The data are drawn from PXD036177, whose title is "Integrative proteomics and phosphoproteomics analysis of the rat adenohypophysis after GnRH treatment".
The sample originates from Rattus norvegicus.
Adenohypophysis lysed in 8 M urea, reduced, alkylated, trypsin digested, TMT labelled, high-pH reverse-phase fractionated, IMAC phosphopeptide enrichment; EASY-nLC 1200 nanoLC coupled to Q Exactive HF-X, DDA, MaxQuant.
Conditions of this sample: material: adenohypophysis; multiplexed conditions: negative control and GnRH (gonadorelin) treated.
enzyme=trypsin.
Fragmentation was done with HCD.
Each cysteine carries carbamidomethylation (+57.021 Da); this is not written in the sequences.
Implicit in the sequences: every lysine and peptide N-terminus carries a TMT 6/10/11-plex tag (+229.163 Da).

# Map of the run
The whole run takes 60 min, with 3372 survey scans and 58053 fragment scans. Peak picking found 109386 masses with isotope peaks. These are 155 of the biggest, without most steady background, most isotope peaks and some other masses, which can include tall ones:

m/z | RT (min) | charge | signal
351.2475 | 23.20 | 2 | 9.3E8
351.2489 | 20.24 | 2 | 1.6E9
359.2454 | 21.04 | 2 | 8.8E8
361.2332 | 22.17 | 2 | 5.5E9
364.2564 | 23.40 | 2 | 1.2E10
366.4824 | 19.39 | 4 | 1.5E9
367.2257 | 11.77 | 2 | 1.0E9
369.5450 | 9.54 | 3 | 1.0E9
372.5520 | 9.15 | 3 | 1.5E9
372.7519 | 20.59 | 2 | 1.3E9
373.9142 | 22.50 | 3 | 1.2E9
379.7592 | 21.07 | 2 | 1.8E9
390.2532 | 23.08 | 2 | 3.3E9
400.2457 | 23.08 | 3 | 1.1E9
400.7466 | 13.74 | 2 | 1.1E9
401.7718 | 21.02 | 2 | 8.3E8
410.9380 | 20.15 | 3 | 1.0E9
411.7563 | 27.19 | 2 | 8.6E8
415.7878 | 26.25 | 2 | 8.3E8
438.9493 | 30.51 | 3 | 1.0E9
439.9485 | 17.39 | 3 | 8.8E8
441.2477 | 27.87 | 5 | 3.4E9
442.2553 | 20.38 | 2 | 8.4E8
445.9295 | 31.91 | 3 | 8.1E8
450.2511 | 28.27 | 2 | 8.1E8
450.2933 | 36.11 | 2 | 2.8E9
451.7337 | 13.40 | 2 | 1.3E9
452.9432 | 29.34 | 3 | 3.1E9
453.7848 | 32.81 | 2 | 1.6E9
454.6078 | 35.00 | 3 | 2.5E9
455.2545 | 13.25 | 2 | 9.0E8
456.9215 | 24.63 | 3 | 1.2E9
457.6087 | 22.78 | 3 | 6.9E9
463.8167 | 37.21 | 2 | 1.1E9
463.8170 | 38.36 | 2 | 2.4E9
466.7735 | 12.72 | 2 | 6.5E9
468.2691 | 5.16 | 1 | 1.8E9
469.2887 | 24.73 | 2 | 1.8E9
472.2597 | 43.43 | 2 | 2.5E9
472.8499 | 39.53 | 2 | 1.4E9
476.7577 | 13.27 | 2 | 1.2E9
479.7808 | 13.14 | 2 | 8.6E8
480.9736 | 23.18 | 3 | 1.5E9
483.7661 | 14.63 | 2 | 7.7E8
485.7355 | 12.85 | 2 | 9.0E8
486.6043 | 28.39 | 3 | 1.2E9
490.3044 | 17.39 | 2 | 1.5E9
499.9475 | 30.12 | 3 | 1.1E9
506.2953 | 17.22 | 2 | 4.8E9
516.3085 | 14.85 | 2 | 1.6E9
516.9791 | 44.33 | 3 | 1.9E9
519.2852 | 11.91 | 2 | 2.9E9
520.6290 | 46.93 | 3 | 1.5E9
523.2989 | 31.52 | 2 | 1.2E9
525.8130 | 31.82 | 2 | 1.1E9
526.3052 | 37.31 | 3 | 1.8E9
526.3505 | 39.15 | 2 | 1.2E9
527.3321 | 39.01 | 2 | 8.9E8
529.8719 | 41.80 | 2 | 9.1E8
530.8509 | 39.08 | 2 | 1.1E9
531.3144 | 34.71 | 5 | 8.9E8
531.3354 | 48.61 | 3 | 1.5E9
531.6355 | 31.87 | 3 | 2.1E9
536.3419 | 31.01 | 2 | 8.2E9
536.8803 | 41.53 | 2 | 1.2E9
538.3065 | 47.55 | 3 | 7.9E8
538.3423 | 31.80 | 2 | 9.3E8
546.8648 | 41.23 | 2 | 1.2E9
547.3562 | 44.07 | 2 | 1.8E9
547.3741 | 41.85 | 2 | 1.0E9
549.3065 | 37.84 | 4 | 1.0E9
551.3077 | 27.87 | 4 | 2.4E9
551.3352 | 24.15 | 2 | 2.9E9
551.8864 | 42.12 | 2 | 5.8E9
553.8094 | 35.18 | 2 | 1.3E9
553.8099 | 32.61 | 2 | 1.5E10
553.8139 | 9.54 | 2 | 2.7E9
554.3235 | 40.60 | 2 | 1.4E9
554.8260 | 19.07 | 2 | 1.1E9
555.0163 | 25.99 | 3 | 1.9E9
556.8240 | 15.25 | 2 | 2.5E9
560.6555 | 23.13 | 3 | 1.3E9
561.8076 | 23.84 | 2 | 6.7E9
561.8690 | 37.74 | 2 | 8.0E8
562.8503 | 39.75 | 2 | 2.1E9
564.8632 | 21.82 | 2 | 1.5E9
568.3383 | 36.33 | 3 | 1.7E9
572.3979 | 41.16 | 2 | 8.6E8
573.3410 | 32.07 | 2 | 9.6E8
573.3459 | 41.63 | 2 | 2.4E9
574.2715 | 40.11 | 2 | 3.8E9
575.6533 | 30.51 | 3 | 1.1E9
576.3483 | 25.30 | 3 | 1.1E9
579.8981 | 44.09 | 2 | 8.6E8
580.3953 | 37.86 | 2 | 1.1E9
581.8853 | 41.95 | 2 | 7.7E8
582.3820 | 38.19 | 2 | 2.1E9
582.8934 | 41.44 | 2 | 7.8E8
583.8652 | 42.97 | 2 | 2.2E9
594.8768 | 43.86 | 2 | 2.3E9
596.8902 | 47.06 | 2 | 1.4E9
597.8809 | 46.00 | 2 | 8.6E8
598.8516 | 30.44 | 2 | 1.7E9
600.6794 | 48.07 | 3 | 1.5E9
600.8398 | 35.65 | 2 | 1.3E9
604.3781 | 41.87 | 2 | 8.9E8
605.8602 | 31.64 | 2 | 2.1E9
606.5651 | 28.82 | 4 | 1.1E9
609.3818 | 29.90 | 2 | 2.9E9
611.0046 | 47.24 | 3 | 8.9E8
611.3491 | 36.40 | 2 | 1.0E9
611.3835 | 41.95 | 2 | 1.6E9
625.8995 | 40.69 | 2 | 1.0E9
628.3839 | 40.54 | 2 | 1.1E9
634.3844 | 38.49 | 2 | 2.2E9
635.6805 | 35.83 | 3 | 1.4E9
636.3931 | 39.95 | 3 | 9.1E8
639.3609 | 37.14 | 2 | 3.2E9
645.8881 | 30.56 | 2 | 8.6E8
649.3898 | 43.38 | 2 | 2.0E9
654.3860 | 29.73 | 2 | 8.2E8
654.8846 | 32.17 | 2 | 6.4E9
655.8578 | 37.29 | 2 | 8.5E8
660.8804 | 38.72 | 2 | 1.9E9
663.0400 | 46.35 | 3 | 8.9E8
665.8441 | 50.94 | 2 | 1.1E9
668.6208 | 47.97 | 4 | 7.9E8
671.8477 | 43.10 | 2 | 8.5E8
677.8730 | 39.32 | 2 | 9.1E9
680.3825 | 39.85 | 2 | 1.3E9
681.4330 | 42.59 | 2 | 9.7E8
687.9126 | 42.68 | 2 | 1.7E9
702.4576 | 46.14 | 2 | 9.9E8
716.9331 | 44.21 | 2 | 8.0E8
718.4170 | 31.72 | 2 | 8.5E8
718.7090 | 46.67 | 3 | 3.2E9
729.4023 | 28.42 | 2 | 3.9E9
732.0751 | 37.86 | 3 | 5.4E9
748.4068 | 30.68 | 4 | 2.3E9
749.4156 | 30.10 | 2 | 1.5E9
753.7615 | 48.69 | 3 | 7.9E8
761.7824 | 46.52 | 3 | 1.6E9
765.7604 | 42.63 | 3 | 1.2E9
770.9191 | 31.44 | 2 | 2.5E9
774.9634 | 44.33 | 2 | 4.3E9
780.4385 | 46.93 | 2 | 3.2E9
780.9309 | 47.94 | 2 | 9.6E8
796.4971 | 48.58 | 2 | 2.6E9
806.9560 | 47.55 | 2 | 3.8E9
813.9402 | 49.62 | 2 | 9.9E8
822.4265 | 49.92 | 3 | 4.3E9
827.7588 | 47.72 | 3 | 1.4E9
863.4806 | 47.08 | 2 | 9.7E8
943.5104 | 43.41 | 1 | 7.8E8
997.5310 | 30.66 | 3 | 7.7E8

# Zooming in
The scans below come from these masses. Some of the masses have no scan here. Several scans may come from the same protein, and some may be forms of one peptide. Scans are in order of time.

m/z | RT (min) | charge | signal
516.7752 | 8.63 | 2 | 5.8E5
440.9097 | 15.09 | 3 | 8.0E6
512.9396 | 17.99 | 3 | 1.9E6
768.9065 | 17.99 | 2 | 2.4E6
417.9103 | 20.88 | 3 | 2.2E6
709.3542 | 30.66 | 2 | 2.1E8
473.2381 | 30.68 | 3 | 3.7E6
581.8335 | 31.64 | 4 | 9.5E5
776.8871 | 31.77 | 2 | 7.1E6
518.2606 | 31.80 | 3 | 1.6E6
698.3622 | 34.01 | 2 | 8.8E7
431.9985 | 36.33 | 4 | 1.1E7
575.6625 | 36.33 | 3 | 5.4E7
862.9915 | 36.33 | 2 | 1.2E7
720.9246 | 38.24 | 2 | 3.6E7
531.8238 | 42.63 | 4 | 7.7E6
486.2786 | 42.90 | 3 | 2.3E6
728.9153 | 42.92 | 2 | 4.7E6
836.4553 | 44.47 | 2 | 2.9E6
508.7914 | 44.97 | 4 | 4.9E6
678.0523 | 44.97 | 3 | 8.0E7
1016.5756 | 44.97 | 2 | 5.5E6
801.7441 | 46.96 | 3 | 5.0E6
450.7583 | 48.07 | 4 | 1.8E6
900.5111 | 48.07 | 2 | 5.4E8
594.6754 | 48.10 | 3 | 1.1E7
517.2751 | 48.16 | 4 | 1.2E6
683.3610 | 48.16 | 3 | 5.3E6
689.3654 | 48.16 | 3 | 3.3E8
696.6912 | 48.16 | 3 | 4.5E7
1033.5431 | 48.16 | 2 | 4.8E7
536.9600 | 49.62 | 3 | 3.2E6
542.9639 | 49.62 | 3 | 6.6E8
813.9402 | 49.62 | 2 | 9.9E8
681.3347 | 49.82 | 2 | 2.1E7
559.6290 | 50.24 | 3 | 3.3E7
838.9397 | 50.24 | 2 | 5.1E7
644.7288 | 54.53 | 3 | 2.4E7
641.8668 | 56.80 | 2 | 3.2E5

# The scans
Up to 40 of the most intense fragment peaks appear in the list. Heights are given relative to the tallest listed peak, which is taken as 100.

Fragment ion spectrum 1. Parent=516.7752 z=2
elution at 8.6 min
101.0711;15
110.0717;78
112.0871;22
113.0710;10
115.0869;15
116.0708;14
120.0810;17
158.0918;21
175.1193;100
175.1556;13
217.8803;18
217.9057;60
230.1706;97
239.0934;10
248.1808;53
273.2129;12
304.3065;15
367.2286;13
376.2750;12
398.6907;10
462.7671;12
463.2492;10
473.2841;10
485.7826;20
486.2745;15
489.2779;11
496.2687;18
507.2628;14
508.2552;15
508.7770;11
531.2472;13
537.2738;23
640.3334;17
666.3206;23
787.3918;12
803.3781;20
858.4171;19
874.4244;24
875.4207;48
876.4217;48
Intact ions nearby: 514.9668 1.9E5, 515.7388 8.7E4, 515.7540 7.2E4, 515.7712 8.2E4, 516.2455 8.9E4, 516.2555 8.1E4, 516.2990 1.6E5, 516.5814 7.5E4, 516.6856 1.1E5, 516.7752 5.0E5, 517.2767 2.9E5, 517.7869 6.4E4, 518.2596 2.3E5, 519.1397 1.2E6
Ion assignments:
110.0717	imm(H)
112.0871	imm(R-NH3)
120.0810	imm(F)
158.0918	y1-NH3
175.1193	y1
230.1706	intact tag
367.2286	b1
496.2687	b2
508.2552	p-NH3++
537.2738	y5
640.3334	b4
666.3206	y6
787.3918	b5
858.4171	b6
Peptide: HEGSFAR (medium, 75%)
Protein: Mediator of RNA polymerase II transcription subunit 26 (Med26, A0ABK0LT16), if the peptide is right

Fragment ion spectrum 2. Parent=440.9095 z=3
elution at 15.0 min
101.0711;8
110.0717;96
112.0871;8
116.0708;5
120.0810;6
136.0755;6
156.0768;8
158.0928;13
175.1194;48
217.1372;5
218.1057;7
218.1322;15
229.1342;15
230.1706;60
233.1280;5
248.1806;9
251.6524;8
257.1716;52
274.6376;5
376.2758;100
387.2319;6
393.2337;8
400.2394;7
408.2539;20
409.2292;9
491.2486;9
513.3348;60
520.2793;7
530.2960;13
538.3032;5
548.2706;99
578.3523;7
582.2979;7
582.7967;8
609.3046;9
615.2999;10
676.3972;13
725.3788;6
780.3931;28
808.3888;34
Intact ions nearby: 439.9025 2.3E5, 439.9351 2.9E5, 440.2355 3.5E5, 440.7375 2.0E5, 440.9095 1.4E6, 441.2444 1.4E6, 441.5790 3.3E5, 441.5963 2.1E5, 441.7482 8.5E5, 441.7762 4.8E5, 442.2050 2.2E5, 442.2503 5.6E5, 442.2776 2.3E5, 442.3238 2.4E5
Ion assignments:
110.0717	imm(H)
136.0755	imm(Y)
230.1706	intact tag
257.1716	y2++
376.2758	y1
387.2319	y4++
491.2486	b2
513.3348	y2
520.2793	a3
548.2706	b3
676.3972	y3
780.3931	a5
808.3888	b5
Peptide: TCGPYHK (high, 99%)
Protein: Large ribosomal subunit protein mL38 (Mrpl38, Q5PQN9)

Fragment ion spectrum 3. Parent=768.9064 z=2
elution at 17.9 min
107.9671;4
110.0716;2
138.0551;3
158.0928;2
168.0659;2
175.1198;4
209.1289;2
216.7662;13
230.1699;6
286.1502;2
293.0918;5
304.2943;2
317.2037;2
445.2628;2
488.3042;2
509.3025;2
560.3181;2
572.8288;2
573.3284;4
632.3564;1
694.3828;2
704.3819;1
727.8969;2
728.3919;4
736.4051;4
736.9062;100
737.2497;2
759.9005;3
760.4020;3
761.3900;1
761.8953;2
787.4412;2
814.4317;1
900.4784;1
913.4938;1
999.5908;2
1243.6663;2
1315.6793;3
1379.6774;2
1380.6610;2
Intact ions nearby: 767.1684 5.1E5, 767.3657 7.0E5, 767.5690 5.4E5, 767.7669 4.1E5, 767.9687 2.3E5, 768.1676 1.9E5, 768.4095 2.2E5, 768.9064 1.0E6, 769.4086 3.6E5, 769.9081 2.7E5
Ion assignments:
158.0928	y1-NH3
175.1198	y1
230.1699	intact tag
286.1502	y3-NH3
317.2037	b1
445.2628	b2
560.3181	y6
736.9062	p-CH4SO++
759.9005	p-H2O++
760.4020	p-H2O++ 13C
814.4317	b6-CH4SO
913.4938	b7-CH4SO
Peptide: SQQSM[+15.9949]AVGSLGAR (fairly high, 90%)
Protein: Tyrosine-protein phosphatase non-receptor type 9 (Ptpn9, Q641Z2)

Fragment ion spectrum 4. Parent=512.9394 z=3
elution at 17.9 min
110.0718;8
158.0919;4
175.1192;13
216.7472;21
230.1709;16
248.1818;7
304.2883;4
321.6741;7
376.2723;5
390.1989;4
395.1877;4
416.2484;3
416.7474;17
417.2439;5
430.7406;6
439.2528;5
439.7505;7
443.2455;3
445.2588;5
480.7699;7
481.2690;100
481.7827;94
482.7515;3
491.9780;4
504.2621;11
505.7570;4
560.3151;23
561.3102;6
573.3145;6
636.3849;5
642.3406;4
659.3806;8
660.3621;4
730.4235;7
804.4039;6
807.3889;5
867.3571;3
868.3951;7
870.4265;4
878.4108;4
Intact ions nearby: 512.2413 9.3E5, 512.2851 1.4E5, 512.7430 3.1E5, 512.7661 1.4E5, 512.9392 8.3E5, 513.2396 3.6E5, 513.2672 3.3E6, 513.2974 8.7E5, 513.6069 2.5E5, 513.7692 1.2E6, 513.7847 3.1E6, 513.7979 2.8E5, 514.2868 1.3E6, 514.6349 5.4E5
The same neutral mass as scan 3, in a different charge state and at about the same time. The peaks in common include scan 3's b2, y1 and y6.
Ion assignments:
158.0919	y1-NH3
175.1192	y1
230.1709	intact tag
445.2588	b2
482.7515	y10++
560.3151	y6
573.3145	b3
642.3406	b4-H2O
659.3806	y7
660.3621	b4
730.4235	y8
807.3889	b5
878.4108	b6
Peptide: SQQSM[+15.9949]AVGSLGAR (high, 99%)
Protein: Tyrosine-protein phosphatase non-receptor type 9 (Ptpn9, Q641Z2)

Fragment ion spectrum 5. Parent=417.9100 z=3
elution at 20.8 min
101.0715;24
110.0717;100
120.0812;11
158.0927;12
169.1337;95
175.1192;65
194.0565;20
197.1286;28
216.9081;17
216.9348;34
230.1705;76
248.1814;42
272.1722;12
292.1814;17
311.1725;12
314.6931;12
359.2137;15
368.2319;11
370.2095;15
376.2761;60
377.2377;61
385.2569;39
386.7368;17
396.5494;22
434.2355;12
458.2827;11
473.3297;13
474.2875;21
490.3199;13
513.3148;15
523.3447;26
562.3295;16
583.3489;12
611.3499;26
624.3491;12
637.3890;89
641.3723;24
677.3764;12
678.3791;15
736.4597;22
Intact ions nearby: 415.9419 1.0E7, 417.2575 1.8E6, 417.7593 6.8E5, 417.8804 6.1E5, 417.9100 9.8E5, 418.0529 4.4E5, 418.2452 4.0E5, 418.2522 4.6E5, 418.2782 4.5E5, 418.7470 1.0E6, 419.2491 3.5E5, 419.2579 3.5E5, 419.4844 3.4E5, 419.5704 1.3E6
Ion assignments:
101.0715	imm(Q)
110.0717	imm(H)
120.0812	imm(F)
158.0927	y1-NH3
175.1192	y1
230.1705	intact tag
368.2319	y3-NH3
370.2095	b4++
377.2377	b1
385.2569	y3
434.2355	b5++
474.2875	b2
513.3148	y4
583.3489	a3
611.3499	b3
624.3491	y5-NH3
641.3723	y5
Peptide: FPHQQPLR (high, 99%)
Protein: Large ribosomal subunit protein mL38 (Mrpl38, Q5PQN9)

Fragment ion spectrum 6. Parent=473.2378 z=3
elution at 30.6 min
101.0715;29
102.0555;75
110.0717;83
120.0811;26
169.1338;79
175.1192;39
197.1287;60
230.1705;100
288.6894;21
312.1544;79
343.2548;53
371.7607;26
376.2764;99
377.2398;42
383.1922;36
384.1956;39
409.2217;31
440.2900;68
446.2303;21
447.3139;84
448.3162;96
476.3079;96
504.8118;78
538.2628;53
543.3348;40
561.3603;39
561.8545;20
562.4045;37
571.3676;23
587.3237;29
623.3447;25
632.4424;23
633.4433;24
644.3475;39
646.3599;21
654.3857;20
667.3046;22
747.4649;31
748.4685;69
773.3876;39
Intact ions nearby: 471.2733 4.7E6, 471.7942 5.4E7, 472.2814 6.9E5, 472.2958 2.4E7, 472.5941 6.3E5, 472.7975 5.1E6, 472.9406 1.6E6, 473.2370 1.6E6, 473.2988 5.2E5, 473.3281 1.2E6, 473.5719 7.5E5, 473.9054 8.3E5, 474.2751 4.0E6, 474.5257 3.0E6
Ion assignments:
101.0715	imm(Q)
102.0555	imm(E)
120.0811	imm(F)
175.1192	y1
230.1705	intact tag
377.2398	b1
409.2217	y3
448.3162	a2
476.3079	b2
538.2628	y4
623.3447	b3
667.3046	y5
Peptide: FVM[+15.9949]QEEFSR (high, 99%)
Protein: Protein disulfide-isomerase A3 (Pdia3, P11598)

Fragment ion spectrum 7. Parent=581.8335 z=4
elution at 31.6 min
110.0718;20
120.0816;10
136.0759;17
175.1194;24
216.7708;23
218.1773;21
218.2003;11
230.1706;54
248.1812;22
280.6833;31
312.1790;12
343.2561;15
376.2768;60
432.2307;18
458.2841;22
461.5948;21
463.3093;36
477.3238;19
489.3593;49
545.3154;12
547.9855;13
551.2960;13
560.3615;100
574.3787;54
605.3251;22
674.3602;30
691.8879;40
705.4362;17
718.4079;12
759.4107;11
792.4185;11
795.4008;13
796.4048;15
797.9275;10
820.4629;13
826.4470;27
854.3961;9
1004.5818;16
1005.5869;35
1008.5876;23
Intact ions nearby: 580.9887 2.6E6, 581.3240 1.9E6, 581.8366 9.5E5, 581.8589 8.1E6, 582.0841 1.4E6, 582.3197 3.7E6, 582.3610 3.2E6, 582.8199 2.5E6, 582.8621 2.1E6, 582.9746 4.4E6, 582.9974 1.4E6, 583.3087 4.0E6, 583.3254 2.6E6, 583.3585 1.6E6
Ion assignments:
110.0718	imm(H)
230.1706	intact tag
280.6833	y3++
376.2768	y1
432.2307	b2
461.5948	b8+++
463.3093	y2
545.3154	b3
551.2960	b11+++
560.3615	y3
691.8879	b8++
797.9275	b10++
826.4470	b11++
Peptide: SDLHIKDDPDGIPSK (high, 99%)
Protein: Retinoic acid induced 17 (Predicted) (Zmiz1, A6KMH0)

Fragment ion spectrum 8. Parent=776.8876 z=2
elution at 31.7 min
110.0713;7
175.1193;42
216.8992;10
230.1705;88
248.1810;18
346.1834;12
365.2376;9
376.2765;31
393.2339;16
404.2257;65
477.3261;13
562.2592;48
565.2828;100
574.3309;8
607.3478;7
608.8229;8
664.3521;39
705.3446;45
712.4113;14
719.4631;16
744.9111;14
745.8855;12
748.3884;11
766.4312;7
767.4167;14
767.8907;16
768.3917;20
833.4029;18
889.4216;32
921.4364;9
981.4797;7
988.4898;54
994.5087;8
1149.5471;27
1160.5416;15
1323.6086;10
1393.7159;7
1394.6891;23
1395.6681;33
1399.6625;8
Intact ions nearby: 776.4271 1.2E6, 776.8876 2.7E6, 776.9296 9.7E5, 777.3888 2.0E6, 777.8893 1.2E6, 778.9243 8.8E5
Ion assignments:
175.1193	y1
230.1705	intact tag
365.2376	a1
393.2339	b1
404.2257	y3
565.2828	b3
664.3521	b4
889.4216	y7
921.4364	b6
988.4898	y8
1149.5471	b8
1160.5416	y10
Peptide: YGDVPCLDQTR (high, 99%)
Protein: Tyrosine-protein phosphatase non-receptor type 9 (Ptpn9, Q641Z2)

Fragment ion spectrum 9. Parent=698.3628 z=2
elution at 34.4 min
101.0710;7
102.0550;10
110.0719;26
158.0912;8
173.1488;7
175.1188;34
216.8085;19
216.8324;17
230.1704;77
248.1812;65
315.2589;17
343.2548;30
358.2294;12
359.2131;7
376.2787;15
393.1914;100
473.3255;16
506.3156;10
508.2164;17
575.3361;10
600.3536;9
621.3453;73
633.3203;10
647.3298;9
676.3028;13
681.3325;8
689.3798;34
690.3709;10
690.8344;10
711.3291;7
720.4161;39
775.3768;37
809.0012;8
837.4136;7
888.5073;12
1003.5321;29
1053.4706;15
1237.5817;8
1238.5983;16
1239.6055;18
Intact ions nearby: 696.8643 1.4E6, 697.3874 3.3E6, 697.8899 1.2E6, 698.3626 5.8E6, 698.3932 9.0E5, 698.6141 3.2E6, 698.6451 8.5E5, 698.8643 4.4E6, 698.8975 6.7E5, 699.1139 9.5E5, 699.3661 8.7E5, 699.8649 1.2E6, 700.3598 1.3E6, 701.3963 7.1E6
Ion assignments:
158.0912	y1-NH3
175.1188	y1
230.1704	intact tag
315.2589	a1
343.2548	b1
393.1914	y3
506.3156	b2
508.2164	y4
621.3453	b3
676.3028	y6
720.4161	b4
775.3768	y7
888.5073	b6
1003.5321	b7
1053.4706	y9
Peptide: LYDVPAN[+0.9840]SMR (high, 99%)
Protein: Aa2-050 (Q7TP72)

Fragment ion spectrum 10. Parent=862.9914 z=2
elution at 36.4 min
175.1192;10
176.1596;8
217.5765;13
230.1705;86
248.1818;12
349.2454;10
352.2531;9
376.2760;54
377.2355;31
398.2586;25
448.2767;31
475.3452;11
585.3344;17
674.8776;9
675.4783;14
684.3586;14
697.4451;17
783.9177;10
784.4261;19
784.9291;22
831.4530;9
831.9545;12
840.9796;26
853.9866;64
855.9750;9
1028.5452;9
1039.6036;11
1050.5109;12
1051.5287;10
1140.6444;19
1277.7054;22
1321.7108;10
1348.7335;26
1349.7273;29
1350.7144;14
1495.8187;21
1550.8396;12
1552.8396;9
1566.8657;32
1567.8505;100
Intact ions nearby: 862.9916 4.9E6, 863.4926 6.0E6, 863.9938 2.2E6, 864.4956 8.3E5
Ion assignments:
230.1705	intact tag
349.2454	a1
376.2760	y1
377.2355	b1
448.2767	b2
475.3452	y2
585.3344	b3
674.8776	y10++
853.9866	p-H2O++
1039.6036	y7
1050.5109	b7
1140.6444	y8
1277.7054	y9
1321.7108	a10
1348.7335	y10
1349.7273	b10
Peptide: FAHTNVESLVK with a sodium ion in place of a proton (+21.982 Da); the site is not settled (fairly high, 90%)
Protein: Protein disulfide-isomerase A3 (Pdia3, P11598)

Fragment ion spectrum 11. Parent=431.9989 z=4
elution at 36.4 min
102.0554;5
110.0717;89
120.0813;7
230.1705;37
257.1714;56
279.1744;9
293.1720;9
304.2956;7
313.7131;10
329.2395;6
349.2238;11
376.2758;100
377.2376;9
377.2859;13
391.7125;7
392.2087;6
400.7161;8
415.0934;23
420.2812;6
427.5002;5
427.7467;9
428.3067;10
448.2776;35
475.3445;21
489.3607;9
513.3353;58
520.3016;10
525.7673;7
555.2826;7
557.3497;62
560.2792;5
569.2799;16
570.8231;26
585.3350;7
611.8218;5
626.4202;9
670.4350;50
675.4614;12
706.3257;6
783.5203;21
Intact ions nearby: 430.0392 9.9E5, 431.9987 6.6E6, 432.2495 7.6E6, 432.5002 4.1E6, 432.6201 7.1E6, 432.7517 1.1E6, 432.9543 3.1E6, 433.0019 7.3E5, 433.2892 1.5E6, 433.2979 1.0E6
The same neutral mass as scan 10, at another charge and at about the same time. Shared peaks include scan 10's b1, b2, b3, y1 and y2.
Ion assignments:
110.0717	imm(H)
120.0813	imm(F)
230.1705	intact tag
293.1720	b3++
376.2758	y1
377.2376	b1
391.7125	b5-H2O++
400.7161	b5++
420.2812	a2
427.5002	p-H2O++++
427.7467	p-NH3++++
448.2776	b2
475.3445	y2
520.3016	y7++
525.7673	b7++
560.2792	b8-H2O++
569.2799	b8++
570.8231	y8++
585.3350	b3
675.4614	y4
Peptide: FAHTNVESLVK plus a sodium ion in place of a proton (+21.982 Da), site not determined (fairly high, 90%)
Protein: Protein disulfide-isomerase A3 (Pdia3, P11598)

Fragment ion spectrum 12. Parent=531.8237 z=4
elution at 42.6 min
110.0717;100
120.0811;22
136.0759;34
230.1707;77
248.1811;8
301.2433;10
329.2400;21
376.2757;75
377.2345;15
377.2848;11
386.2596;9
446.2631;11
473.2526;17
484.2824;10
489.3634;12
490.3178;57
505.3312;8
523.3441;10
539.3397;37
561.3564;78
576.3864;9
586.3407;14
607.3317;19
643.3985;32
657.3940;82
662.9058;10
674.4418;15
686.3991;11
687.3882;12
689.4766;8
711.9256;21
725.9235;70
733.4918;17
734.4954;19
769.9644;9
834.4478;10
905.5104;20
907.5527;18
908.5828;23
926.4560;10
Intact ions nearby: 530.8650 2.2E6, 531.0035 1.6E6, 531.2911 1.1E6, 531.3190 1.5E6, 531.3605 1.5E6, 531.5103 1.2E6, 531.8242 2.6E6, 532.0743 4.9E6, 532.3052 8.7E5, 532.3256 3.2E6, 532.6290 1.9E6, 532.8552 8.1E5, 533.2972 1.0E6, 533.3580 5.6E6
Ion assignments:
110.0717	imm(H)
120.0811	imm(F)
230.1707	intact tag
376.2757	y1
473.2526	b3
484.2824	b11+++
490.3178	y2
561.3564	y3
586.3407	b4
657.3940	b10++
662.9058	y9++
674.4418	y4
687.3882	b5
725.9235	b11++
769.9644	y11++
907.5527	y6-NH3
Peptide: GEGITIFRPLHLANK (high, 99%)
Protein: Protein disulfide-isomerase A3 (Pdia3, P11598)

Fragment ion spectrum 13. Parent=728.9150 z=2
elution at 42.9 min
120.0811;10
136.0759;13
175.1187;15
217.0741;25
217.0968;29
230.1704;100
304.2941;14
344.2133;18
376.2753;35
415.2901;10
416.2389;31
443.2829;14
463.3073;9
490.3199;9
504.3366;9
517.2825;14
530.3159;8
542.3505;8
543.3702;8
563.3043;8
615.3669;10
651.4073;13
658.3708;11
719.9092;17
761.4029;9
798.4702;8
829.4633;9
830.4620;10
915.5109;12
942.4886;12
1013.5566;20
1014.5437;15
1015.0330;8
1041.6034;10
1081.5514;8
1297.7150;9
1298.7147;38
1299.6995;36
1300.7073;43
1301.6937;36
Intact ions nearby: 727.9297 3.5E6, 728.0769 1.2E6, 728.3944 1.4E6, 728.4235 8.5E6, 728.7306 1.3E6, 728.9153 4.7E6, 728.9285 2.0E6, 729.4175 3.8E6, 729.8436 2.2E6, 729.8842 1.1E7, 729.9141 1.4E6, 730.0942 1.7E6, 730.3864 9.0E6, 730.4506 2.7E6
Ion assignments:
120.0811	imm(F)
230.1704	intact tag
376.2753	y1
416.2389	b2
490.3199	y2
563.3043	b3
719.9092	p-H2O++
1041.6034	y7
1081.5514	b8
Peptide: ADFGFTVNK (high, 99%)
Protein: Sarcosine dehydrogenase, mitochondrial (Sardh, Q64380)

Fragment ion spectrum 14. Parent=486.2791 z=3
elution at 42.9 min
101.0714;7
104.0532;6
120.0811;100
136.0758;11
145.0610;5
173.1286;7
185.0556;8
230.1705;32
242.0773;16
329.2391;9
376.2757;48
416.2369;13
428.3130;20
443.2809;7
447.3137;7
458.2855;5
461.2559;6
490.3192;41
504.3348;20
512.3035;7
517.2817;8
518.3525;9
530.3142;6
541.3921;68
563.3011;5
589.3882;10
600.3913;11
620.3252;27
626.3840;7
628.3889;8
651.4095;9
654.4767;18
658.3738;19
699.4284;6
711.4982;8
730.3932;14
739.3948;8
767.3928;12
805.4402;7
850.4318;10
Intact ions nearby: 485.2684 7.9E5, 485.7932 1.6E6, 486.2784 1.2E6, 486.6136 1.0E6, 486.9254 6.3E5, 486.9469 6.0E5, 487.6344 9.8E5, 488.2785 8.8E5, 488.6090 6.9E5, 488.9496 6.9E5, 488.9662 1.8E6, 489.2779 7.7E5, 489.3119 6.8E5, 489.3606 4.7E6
The same neutral mass as scan 13, at another charge and at about the same time. Shared peaks include scan 13's b2, b3, y1 and y2.
Ion assignments:
120.0811	imm(F)
230.1705	intact tag
376.2757	y1
416.2369	b2
490.3192	y2
563.3011	b3
589.3882	y3
620.3252	b4
739.3948	a5
767.3928	b5
850.4318	b6-H2O
Peptide: ADFGFTVNK (high, 99%)
Protein: Sarcosine dehydrogenase, mitochondrial (Sardh, Q64380)

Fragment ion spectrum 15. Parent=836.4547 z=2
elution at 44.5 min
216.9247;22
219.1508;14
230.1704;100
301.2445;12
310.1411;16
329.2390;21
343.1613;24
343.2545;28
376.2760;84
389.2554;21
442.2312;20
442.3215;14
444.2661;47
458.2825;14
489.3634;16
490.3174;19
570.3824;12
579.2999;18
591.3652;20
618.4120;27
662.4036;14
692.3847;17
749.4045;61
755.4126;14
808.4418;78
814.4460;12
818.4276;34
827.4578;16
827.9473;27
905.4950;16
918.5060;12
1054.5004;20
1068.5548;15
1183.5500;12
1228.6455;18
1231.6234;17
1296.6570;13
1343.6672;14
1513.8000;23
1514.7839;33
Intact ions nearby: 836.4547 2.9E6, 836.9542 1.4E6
Ion assignments:
230.1704	intact tag
301.2445	a1
329.2390	b1
376.2760	y1
444.2661	b2
489.3634	y2
618.4120	y3
827.4578	p-H2O++
827.9473	p-NH3++
918.5060	y6
1054.5004	b7
1183.5500	b8
1228.6455	y8
1343.6672	y9
Peptide: VDFYNADELK (high, 99%)
Protein: LARGE xylosyl- and glucuronyltransferase 1 (Large1, A0A0G2K618)

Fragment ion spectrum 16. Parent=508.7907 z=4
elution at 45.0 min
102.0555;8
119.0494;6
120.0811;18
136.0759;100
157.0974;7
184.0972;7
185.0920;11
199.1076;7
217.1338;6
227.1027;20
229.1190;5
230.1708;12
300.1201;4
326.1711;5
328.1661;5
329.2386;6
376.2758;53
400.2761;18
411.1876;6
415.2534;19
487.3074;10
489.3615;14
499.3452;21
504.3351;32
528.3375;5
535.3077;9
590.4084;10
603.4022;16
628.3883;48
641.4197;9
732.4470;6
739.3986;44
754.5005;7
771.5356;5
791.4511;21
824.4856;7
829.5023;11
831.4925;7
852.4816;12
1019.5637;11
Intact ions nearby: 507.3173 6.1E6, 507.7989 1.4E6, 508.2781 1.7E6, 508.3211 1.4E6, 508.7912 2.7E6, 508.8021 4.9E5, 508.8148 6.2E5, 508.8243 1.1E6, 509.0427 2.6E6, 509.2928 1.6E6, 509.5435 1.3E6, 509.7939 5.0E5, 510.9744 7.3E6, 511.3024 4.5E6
Ion assignments:
102.0555	imm(E)
136.0759	imm(Y)
157.0974	internal PS-CO
185.0920	internal PS
199.1076	internal PE-CO
227.1027	internal PE
229.1190	internal VE
230.1708	intact tag
300.1201	internal DPS
326.1711	internal LDP
329.2386	b1
376.2758	y1
400.2761	b2
411.1876	internal PSPE
415.2534	y5++
487.3074	y2-NH3
499.3452	b3
504.3351	y2
603.4022	y3
628.3883	b4
732.4470	y4
791.4511	b5
829.5023	y5
1019.5637	b7
Peptide: VAVEYLDPSPEVQK (high, 99%)
Protein: Aa2-050 (Q7TP72)

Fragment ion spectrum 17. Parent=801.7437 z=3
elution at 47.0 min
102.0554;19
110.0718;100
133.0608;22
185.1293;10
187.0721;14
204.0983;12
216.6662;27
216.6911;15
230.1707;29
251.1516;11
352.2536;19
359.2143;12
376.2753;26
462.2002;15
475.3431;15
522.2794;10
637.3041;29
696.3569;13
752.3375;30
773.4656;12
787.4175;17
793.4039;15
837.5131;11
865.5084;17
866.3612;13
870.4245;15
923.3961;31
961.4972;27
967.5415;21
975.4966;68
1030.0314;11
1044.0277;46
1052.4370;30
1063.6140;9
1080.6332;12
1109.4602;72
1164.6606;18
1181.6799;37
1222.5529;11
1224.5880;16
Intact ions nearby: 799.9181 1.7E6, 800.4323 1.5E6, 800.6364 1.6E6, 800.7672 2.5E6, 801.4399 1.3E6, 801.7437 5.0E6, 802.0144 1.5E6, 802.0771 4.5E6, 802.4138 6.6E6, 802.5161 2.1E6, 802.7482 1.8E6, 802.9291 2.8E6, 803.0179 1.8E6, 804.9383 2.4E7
Ion assignments:
102.0554	imm(E)
110.0718	imm(H)
133.0608	y1
185.1293	internal LA
187.0721	y2-NH3
204.0983	y2
230.1707	intact tag
251.1516	internal LH
359.2143	b1
522.2794	b2
637.3041	b3
752.3375	b4
870.4245	b13++
923.3961	b6
967.5415	y8
975.4966	b15++
1044.0277	b16++
1052.4370	b7
1063.6140	y9-NH3
1080.6332	y9
1109.4602	b8
1164.6606	y10-NH3
1181.6799	y10
1222.5529	b9
Peptide: EYDDNGEGITIFRPLHLAN (high, 99%)
Protein: Protein disulfide-isomerase A3 (Pdia3, P11598)

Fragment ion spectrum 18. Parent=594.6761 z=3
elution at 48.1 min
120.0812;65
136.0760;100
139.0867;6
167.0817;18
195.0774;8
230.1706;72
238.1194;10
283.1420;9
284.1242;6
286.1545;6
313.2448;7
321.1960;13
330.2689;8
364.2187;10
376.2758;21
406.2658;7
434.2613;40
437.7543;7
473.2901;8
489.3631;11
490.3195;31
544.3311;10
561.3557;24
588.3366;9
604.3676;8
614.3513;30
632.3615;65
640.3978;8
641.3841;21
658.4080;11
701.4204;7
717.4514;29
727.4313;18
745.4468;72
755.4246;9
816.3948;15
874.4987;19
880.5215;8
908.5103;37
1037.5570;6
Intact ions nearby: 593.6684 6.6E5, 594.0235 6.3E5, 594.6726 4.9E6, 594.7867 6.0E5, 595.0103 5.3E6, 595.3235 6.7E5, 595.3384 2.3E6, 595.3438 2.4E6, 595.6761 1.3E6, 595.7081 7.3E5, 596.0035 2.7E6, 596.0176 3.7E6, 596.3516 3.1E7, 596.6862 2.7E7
Ion assignments:
120.0812	imm(F)
136.0760	imm(Y)
139.0867	internal S[-18.0106]P-CO
167.0817	internal S[-18.0106]P
230.1706	intact tag
238.1194	internal S[-18.0106]PA
283.1420	internal PAN
321.1960	y4-NH3++
364.2187	y5++
376.2758	y1
406.2658	a2
434.2613	b2
437.7543	y6++
473.2901	y2-NH3
490.3195	y2
544.3311	y3-NH3
561.3557	y3
604.3676	a4
614.3513	b4-H2O
632.3615	b4
640.3978	y4-H2O
641.3841	y4-NH3
658.4080	y4
717.4514	a5
727.4313	y5
745.4468	b5
874.4987	y6
908.5103	b6
1037.5570	y7
Peptide: GFPTIYFS[-18.0106]PANK (fairly high, 90%)
Protein: Protein disulfide-isomerase A3 (Pdia3, P11598)

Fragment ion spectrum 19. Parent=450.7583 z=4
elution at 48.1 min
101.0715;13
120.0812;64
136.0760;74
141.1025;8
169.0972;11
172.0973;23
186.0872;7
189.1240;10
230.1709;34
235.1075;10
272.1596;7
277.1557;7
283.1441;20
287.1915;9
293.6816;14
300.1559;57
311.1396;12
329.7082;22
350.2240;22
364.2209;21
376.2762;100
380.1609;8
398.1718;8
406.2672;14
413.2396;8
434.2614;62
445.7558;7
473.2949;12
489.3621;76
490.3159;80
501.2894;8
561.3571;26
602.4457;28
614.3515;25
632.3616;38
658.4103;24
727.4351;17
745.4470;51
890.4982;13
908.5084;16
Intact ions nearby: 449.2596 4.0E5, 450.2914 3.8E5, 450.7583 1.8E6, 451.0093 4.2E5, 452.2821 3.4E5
Relative to scan 18, this peptide measures about 18.00 Da heavier. The peaks in common include scan 18's b2, b4, b5, b6, y1, y2, y3 and y4.
Ion assignments:
120.0812	imm(F)
136.0760	imm(Y)
141.1025	internal PA-CO
169.0972	internal PA
186.0872	internal AN
230.1709	intact tag
235.1075	internal FS
277.1557	internal IY
283.1441	internal YF-CO
287.1915	b1
311.1396	internal YF
329.7082	y4++
364.2209	y5-H2O++
376.2762	y1
380.1609	internal YFS-H2O
398.1718	internal YFS
406.2672	a2
434.2614	b2
473.2949	y2-NH3
490.3159	y2
561.3571	y3
614.3515	b4-H2O
632.3616	b4
658.4103	y4
727.4351	b5-H2O
745.4470	b5
890.4982	b6-H2O
908.5084	b6
Peptide: GFPTIYFSPANK (high, 98%)
Protein: Protein disulfide-isomerase A3 (Pdia3, P11598)

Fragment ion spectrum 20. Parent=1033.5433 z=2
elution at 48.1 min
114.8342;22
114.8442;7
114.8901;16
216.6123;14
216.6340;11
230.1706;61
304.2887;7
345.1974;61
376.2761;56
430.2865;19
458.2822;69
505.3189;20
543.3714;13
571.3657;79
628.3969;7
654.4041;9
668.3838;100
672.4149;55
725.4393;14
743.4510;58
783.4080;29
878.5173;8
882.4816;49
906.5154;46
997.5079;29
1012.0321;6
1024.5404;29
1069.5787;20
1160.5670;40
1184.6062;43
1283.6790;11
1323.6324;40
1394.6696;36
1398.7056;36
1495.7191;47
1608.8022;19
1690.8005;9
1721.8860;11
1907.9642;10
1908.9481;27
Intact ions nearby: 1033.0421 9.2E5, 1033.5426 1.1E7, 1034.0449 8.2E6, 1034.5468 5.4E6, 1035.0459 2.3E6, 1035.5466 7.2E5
Ion assignments:
230.1706	intact tag
345.1974	b1
376.2761	y1
430.2865	a2
458.2822	b2
505.3189	y2
543.3714	a3
571.3657	b3
654.4041	b4-H2O
668.3838	y3
672.4149	b4
725.4393	b5-H2O
743.4510	b5
783.4080	y4
878.5173	a6
882.4816	y5
906.5154	b6
997.5079	y6
1024.5404	p-H2O++
1069.5787	b7
1160.5670	y7
1184.6062	b8
1283.6790	b9
1323.6324	y8
1394.6696	y9
1398.7056	b10
1495.7191	y10
1608.8022	y11
1690.8005	b12
1721.8860	y12
Peptide: DLLTAYYDVDYEK (high, 99%)
Protein: Protein disulfide-isomerase A3 (Pdia3, P11598)

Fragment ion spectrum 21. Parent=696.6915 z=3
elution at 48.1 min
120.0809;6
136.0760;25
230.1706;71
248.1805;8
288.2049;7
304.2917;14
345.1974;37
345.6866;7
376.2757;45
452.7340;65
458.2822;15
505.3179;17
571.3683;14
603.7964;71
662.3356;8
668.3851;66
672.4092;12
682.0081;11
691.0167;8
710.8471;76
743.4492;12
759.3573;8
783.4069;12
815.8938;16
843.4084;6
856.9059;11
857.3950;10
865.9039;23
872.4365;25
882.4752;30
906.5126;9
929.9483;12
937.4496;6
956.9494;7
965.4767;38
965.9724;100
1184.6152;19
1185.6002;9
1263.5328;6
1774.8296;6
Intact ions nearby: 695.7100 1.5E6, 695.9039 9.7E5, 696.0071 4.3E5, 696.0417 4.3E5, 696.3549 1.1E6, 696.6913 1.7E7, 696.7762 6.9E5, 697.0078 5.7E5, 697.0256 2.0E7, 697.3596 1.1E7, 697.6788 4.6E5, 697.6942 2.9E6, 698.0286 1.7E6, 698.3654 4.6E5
Compared with scan 20, this peptide measures about 21.98 Da heavier. Recurring here: that scan's b4, b5, b6, y1, y2, y3, y4 and y5.
Ion assignments:
136.0760	imm(Y)
230.1706	intact tag
345.1974	b1
376.2757	y1
458.2822	b2
505.3179	y2
571.3683	b3
668.3851	y3
672.4092	b4
691.0167	p-NH3+++
743.4492	b5
759.3573	y10++
783.4069	y4
815.8938	y11++
872.4365	y12++
882.4752	y5
906.5126	b6
Peptide: DLLTAYYDVDYEK, carrying a sodium ion in place of a proton (+21.982 Da) at an undetermined site (fairly high, 90%)
Protein: Protein disulfide-isomerase A3 (Pdia3, P11598)

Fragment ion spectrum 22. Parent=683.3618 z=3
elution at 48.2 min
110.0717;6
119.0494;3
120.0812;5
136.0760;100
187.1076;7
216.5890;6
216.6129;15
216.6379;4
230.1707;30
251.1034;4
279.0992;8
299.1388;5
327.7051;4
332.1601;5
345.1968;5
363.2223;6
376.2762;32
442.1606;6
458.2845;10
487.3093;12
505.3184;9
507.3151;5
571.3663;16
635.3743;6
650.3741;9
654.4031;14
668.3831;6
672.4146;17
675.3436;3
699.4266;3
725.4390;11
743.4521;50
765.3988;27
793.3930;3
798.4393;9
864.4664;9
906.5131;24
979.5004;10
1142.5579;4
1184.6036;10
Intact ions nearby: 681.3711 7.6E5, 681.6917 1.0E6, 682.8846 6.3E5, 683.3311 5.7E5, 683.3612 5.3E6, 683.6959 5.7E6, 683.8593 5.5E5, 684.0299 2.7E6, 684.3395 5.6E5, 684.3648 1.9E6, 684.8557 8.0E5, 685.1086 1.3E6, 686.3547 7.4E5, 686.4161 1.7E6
Ion assignments: none
Peptide: unidentified

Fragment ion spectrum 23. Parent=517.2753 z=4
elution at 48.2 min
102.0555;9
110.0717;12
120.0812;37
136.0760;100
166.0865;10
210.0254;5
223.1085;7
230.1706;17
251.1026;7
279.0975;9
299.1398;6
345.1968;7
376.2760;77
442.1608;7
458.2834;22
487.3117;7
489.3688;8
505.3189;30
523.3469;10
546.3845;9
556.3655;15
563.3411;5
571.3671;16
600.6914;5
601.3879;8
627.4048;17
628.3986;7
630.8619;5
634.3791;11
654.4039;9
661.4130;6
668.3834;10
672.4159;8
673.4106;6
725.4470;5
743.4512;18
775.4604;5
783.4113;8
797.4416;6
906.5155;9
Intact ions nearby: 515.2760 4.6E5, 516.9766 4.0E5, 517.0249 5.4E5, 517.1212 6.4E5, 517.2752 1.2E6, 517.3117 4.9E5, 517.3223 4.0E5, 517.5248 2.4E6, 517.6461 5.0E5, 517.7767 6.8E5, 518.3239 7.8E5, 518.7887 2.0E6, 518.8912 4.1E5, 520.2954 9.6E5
The same neutral mass as scan 20, in a different charge state and at about the same time. The peaks in common include that scan's b3, b4, b5, b6, y1, y2, y3 and y4.
Ion assignments:
102.0555	imm(E)
136.0760	imm(Y)
230.1706	intact tag
251.1026	internal YD-CO
279.0975	internal YD
345.1968	b1
376.2760	y1
442.1608	internal YYD
458.2834	b2
487.3117	y2-H2O
505.3189	y2
571.3671	b3
654.4039	b4-H2O
668.3834	y3
672.4159	b4
725.4470	b5-H2O
743.4512	b5
783.4113	y4
906.5155	b6
Peptide: DLLTAYYDVDYEK (high, 99%)
Protein: Protein disulfide-isomerase A3 (Pdia3, P11598)
Another precursor seems to contribute: VINAFNDGLK (3+, m/z 516.98): y3 546.3845, b3 556.3655, b4 627.4048, y4 661.4130

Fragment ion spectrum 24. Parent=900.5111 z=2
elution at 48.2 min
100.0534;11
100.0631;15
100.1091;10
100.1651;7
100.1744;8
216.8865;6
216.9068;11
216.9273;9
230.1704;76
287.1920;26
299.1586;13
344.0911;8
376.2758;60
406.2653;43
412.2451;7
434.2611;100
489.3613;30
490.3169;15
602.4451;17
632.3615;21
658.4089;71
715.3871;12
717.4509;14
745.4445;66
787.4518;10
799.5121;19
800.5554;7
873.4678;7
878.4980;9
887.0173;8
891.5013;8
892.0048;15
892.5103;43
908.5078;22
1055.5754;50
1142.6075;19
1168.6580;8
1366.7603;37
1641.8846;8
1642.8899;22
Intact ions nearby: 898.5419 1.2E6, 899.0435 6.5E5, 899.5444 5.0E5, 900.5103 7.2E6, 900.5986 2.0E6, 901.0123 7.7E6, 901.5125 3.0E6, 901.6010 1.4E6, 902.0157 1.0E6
The same neutral mass as scan 19, in a different charge state and at about the same time. Recurring here: scan 19's b1, b2, b4, b5, b6, y1, y2 and y4.
Ion assignments:
230.1704	intact tag
287.1920	b1
376.2758	y1
406.2653	a2
434.2611	b2
490.3169	y2
632.3615	b4
658.4089	y4
717.4509	a5
745.4445	b5
891.5013	p-H2O++
892.0048	p-H2O++ 13C
892.5103	y6
908.5078	b6
1055.5754	b7
1142.6075	b8
1168.6580	y8
1366.7603	y10
Peptide: GFPTIYFSPANK (high, 99%)
Protein: Protein disulfide-isomerase A3 (Pdia3, P11598)

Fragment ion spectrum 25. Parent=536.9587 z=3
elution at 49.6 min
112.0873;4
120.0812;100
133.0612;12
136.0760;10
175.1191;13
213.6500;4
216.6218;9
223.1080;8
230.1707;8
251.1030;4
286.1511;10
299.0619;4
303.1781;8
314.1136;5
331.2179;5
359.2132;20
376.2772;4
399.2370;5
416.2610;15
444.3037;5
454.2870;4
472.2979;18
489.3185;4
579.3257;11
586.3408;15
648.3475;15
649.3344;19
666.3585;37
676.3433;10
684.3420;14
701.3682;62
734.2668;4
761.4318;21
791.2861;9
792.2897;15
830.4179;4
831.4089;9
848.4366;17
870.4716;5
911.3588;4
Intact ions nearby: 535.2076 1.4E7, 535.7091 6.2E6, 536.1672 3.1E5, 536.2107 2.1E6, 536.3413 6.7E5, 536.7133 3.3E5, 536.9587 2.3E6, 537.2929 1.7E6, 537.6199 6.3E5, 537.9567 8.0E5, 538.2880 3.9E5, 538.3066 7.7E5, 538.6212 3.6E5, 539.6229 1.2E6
Ion assignments:
112.0873	imm(R-NH3)
120.0812	imm(F)
136.0760	imm(Y)
175.1191	y1
230.1707	intact tag
286.1511	y2-NH3
303.1781	y2
331.2179	a1
359.2132	b1
399.2370	y3-NH3
416.2610	y3
444.3037	a2
454.2870	b2-H2O
472.2979	b2
579.3257	y4
586.3408	b3
648.3475	y5
684.3420	b4-NH3
701.3682	b4
761.4318	y6
830.4179	b5-H2O
831.4089	b5-NH3
848.4366	b5
Peptide: ELNDFIS[-18.0106]YLQR (low, 55%)
Protein: Protein disulfide-isomerase A3 (Pdia3, P11598), if the peptide is right

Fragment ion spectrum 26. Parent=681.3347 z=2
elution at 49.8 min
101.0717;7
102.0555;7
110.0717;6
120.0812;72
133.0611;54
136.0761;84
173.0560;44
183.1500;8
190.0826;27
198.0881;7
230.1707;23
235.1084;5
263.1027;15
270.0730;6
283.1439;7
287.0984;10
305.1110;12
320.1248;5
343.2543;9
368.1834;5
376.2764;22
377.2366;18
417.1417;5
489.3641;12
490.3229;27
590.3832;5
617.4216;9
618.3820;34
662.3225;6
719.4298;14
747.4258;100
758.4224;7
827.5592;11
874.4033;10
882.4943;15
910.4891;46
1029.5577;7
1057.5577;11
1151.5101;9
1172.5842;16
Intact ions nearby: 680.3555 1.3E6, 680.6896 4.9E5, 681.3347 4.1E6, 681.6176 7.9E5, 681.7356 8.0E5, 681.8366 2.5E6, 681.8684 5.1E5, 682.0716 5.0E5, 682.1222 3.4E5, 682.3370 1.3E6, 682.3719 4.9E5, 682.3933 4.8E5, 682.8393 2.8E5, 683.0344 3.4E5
Ion assignments:
101.0717	imm(Q)
102.0555	imm(E)
120.0812	imm(F)
133.0611	y1
136.0761	imm(Y)
173.0560	y2-NH3
190.0826	y2
230.1707	intact tag
235.1084	internal FD-CO
263.1027	internal FD
287.0984	y3-H2O
305.1110	y3
320.1248	internal FDG
377.2366	b1
490.3229	b2
590.3832	a3
618.3820	b3
719.4298	a4
747.4258	b4
882.4943	a5
910.4891	b5
1029.5577	a6
1057.5577	b6
1172.5842	b7
Peptide: FLQEYFDGN (high, 99%)
Protein: Protein disulfide-isomerase A3 (Pdia3, P11598)

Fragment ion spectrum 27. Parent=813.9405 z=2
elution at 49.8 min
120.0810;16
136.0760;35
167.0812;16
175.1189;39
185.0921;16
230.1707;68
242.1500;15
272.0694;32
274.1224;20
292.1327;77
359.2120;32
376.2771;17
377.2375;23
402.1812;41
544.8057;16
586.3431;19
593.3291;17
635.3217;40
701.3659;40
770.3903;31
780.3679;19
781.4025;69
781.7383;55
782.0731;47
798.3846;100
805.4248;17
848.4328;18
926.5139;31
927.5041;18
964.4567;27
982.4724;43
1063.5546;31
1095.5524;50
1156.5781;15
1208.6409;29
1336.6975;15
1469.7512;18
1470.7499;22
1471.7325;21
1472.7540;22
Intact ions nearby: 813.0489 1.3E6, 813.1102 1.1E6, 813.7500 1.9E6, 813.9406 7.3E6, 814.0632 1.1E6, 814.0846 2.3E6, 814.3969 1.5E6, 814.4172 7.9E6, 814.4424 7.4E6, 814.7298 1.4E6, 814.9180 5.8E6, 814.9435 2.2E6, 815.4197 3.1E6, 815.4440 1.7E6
Ion assignments:
120.0810	imm(F)
136.0760	imm(Y)
175.1189	y1
230.1707	intact tag
359.2120	b1
586.3431	b3
701.3659	b4
805.4248	p-NH3++
848.4328	b5
926.5139	y7
Peptide: ELNDFISYLQR (high, 99%)
Protein: Protein disulfide-isomerase A3 (Pdia3, P11598)

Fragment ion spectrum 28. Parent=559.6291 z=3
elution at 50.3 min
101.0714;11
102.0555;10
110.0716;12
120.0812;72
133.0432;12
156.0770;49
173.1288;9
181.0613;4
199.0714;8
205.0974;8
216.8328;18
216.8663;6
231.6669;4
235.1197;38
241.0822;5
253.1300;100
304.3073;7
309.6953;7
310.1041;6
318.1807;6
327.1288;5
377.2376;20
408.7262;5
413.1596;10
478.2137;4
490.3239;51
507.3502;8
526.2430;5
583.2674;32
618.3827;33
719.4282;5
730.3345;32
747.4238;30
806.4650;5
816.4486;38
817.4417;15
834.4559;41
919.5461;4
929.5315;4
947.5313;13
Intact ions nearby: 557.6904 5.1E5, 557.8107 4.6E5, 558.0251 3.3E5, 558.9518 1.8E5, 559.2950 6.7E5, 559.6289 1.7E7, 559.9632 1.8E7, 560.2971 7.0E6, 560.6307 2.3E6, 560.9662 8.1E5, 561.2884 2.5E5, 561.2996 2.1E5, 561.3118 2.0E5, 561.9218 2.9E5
Ion assignments:
101.0714	imm(Q)
102.0555	imm(E)
110.0716	imm(H)
120.0812	imm(F)
133.0432	imm(C(cam))
156.0770	y1
205.0974	internal FG
235.1197	y2-H2O
253.1300	y2
318.1807	internal IFG
377.2376	b1
413.1596	y3
478.2137	internal FGLC
490.3239	b2
526.2430	y4
583.2674	y5
618.3827	b3
719.4282	a4
730.3345	y6
747.4238	b4
806.4650	a5
816.4486	b5-H2O
834.4559	b5
919.5461	a6
929.5315	b6-H2O
947.5313	b6
Peptide: FIQESIFGLCPH (high, 99%)
Protein: Protein disulfide-isomerase A3 (Pdia3, P11598)

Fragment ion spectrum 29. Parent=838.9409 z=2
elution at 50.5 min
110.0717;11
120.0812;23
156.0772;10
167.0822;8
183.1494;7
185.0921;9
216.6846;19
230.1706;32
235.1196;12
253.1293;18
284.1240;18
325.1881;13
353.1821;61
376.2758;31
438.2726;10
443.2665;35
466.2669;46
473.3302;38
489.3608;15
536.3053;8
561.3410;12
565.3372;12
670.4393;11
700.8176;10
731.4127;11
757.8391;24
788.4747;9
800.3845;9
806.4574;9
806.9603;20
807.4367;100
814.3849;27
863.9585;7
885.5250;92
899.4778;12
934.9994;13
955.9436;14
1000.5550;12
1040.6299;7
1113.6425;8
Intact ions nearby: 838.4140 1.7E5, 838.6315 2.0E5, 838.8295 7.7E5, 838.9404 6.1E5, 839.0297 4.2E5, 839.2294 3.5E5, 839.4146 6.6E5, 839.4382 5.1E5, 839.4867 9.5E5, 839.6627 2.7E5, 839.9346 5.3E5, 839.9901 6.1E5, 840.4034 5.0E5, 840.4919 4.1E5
Ion assignments:
110.0717	imm(H)
120.0812	imm(F)
156.0772	y1
230.1706	intact tag
235.1196	y2-H2O
253.1293	y2
Peptide: FIQESIFGLCPH (very low, 35%)
Protein: Protein disulfide-isomerase A3 (Pdia3, P11598), if the peptide is right

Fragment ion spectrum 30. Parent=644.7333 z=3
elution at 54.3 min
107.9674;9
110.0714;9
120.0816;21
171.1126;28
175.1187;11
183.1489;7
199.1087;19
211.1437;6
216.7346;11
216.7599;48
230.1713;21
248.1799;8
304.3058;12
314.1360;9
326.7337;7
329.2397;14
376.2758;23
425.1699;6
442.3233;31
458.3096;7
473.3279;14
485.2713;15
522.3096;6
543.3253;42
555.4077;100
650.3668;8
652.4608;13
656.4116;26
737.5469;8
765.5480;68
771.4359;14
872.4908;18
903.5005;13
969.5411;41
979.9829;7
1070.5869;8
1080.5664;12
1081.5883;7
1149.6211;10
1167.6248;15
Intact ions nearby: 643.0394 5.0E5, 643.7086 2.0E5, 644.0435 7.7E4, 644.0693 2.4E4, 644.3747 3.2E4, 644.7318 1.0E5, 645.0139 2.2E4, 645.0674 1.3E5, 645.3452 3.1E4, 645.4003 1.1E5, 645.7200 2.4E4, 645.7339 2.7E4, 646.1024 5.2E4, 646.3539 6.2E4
Ion assignments:
171.1126	internal GL
175.1187	y1
183.1489	internal LP-CO
199.1087	internal PT
211.1437	internal LP
230.1713	intact tag
314.1360	internal PTD
329.2397	b1
442.3233	b2
485.2713	y9++
543.3253	y5
555.4077	b3
652.4608	b4
656.4116	y6
737.5469	a5
765.5480	b5
771.4359	y7
872.4908	y8
969.5411	y9
1070.5869	y10
1149.6211	y11-H2O
1167.6248	y11
Peptide: VLLPLPTPTDLPGLTR (high, 99%)
Protein: Mediator of RNA polymerase II transcription subunit 26 (Med26, A0ABK0LT16)

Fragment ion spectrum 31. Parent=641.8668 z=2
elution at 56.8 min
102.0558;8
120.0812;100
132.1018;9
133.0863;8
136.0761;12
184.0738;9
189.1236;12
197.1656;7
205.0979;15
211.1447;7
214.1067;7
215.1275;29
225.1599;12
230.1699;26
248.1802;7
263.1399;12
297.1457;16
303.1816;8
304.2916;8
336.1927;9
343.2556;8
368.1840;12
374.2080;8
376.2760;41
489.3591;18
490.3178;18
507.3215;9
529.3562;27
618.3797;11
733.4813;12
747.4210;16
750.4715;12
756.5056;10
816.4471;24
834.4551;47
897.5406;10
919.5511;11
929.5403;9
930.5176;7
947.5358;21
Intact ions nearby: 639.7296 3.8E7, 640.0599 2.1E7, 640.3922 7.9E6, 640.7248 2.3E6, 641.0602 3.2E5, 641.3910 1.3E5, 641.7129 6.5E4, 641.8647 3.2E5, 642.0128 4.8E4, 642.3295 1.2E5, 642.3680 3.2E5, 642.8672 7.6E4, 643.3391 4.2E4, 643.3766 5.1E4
Compared with scan 28, this peptide measures about 394.15 Da lighter. Recurring here: scan 28's b2, b3, b4, b5 and b6. Shifted by that mass: that scan's y4 to 132.1018 (y1 here), y5 to 189.1236 (y2 here), y6 to 336.1927 (y3 here).
Ion assignments:
102.0558	imm(E)
120.0812	imm(F)
132.1018	y1
189.1236	y2
205.0979	internal FG
230.1699	intact tag
336.1927	y3
490.3178	b2
618.3797	b3
747.4210	b4
816.4471	b5-H2O
834.4551	b5
929.5403	b6-H2O
930.5176	b6-NH3
947.5358	b6
Peptide: FIQESIFGL (high, 99%)
Protein: Protein disulfide-isomerase A3 (Pdia3, P11598)

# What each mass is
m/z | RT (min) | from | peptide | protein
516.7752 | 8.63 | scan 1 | HEGSFAR (uncertain) | Med26, if the peptide is right
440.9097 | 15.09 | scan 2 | TCGPYHK | Mrpl38
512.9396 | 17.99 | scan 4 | SQQSM[+15.9949]AVGSLGAR | Ptpn9
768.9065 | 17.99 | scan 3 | SQQSM[+15.9949]AVGSLGAR | Ptpn9
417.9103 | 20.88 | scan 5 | FPHQQPLR | Mrpl38
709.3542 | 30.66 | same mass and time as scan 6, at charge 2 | FVM[+15.9949]QEEFSR | Pdia3
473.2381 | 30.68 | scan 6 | FVM[+15.9949]QEEFSR | Pdia3
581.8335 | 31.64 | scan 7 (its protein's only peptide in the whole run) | SDLHIKDDPDGIPSK | Zmiz1 (rests on one peptide)
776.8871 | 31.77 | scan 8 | YGDVPCLDQTR | Ptpn9
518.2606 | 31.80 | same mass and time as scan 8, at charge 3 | YGDVPCLDQTR | Ptpn9
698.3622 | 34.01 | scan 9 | LYDVPAN[+0.9840]SMR | Aa2-050 (Q7TP72)
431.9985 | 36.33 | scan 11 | FAHTNVESLVK plus a sodium ion in place of a proton (+21.982 Da), site not determined | Pdia3
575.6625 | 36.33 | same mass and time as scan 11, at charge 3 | FAHTNVESLVK and a sodium ion in place of a proton (+21.982 Da), position not fixed by the fragments | Pdia3
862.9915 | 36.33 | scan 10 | FAHTNVESLVK with a sodium ion in place of a proton (+21.982 Da); the site is not settled | Pdia3
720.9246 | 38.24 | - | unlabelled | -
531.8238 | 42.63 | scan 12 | GEGITIFRPLHLANK | Pdia3
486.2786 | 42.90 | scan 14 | ADFGFTVNK | Sardh
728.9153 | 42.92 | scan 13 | ADFGFTVNK | Sardh
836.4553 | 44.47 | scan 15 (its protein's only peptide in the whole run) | VDFYNADELK | Large1 (rests on one peptide)
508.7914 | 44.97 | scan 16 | VAVEYLDPSPEVQK | Aa2-050 (Q7TP72)
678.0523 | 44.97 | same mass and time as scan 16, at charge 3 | VAVEYLDPSPEVQK | Aa2-050 (Q7TP72)
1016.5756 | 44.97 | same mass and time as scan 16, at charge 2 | VAVEYLDPSPEVQK | Aa2-050 (Q7TP72)
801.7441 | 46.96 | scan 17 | EYDDNGEGITIFRPLHLAN | Pdia3
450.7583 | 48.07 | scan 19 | GFPTIYFSPANK | Pdia3
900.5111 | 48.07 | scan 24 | GFPTIYFSPANK | Pdia3
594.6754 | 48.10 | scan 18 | GFPTIYFS[-18.0106]PANK | Pdia3
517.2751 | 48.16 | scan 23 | DLLTAYYDVDYEK | Pdia3
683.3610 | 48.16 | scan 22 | unlabelled | -
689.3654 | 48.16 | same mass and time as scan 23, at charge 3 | DLLTAYYDVDYEK | Pdia3
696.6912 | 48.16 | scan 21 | DLLTAYYDVDYEK + a sodium ion in place of a proton (+21.982 Da) (site open) | Pdia3
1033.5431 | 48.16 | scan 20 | DLLTAYYDVDYEK | Pdia3
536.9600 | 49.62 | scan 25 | ELNDFIS[-18.0106]YLQR (uncertain) | Pdia3, if the peptide is right
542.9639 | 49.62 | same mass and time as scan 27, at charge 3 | ELNDFISYLQR | Pdia3
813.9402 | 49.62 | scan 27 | ELNDFISYLQR | Pdia3
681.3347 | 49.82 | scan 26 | FLQEYFDGN | Pdia3
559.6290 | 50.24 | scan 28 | FIQESIFGLCPH | Pdia3
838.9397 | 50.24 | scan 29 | FIQESIFGLCPH (only a guess) | Pdia3, if the peptide is right
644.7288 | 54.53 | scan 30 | VLLPLPTPTDLPGLTR | Med26
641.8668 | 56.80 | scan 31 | FIQESIFGL | Pdia3

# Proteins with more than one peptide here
- Scans 2 and 5: 2 peptides of Large ribosomal subunit protein mL38 (Mrpl38, Q5PQN9). These scans cover residues 142-148 and 357-364 of its 380 residues.
- Scans 3, 4 and 8: 2 peptides of Tyrosine-protein phosphatase non-receptor type 9 (Ptpn9, Q641Z2). These scans cover residues 333-343 and 489-501 of its 593 residues.
- Scans 6, 10, 11, 12, 17, 18, 19, 20, 21, 23, 24, 26, 27, 28 and 31: 10 peptides of Protein disulfide-isomerase A3 (Pdia3, P11598). These scans cover residues 184-214, 235-246, 259-271, 336-344, 352-360, 449-460 and 472-482 of its 505 residues. Scans 25 and 29 may belong here too.
- Scans 9 and 16: 2 peptides of Aa2-050 (Q7TP72). These scans cover residues 75-84 and 162-175 of its 628 residues.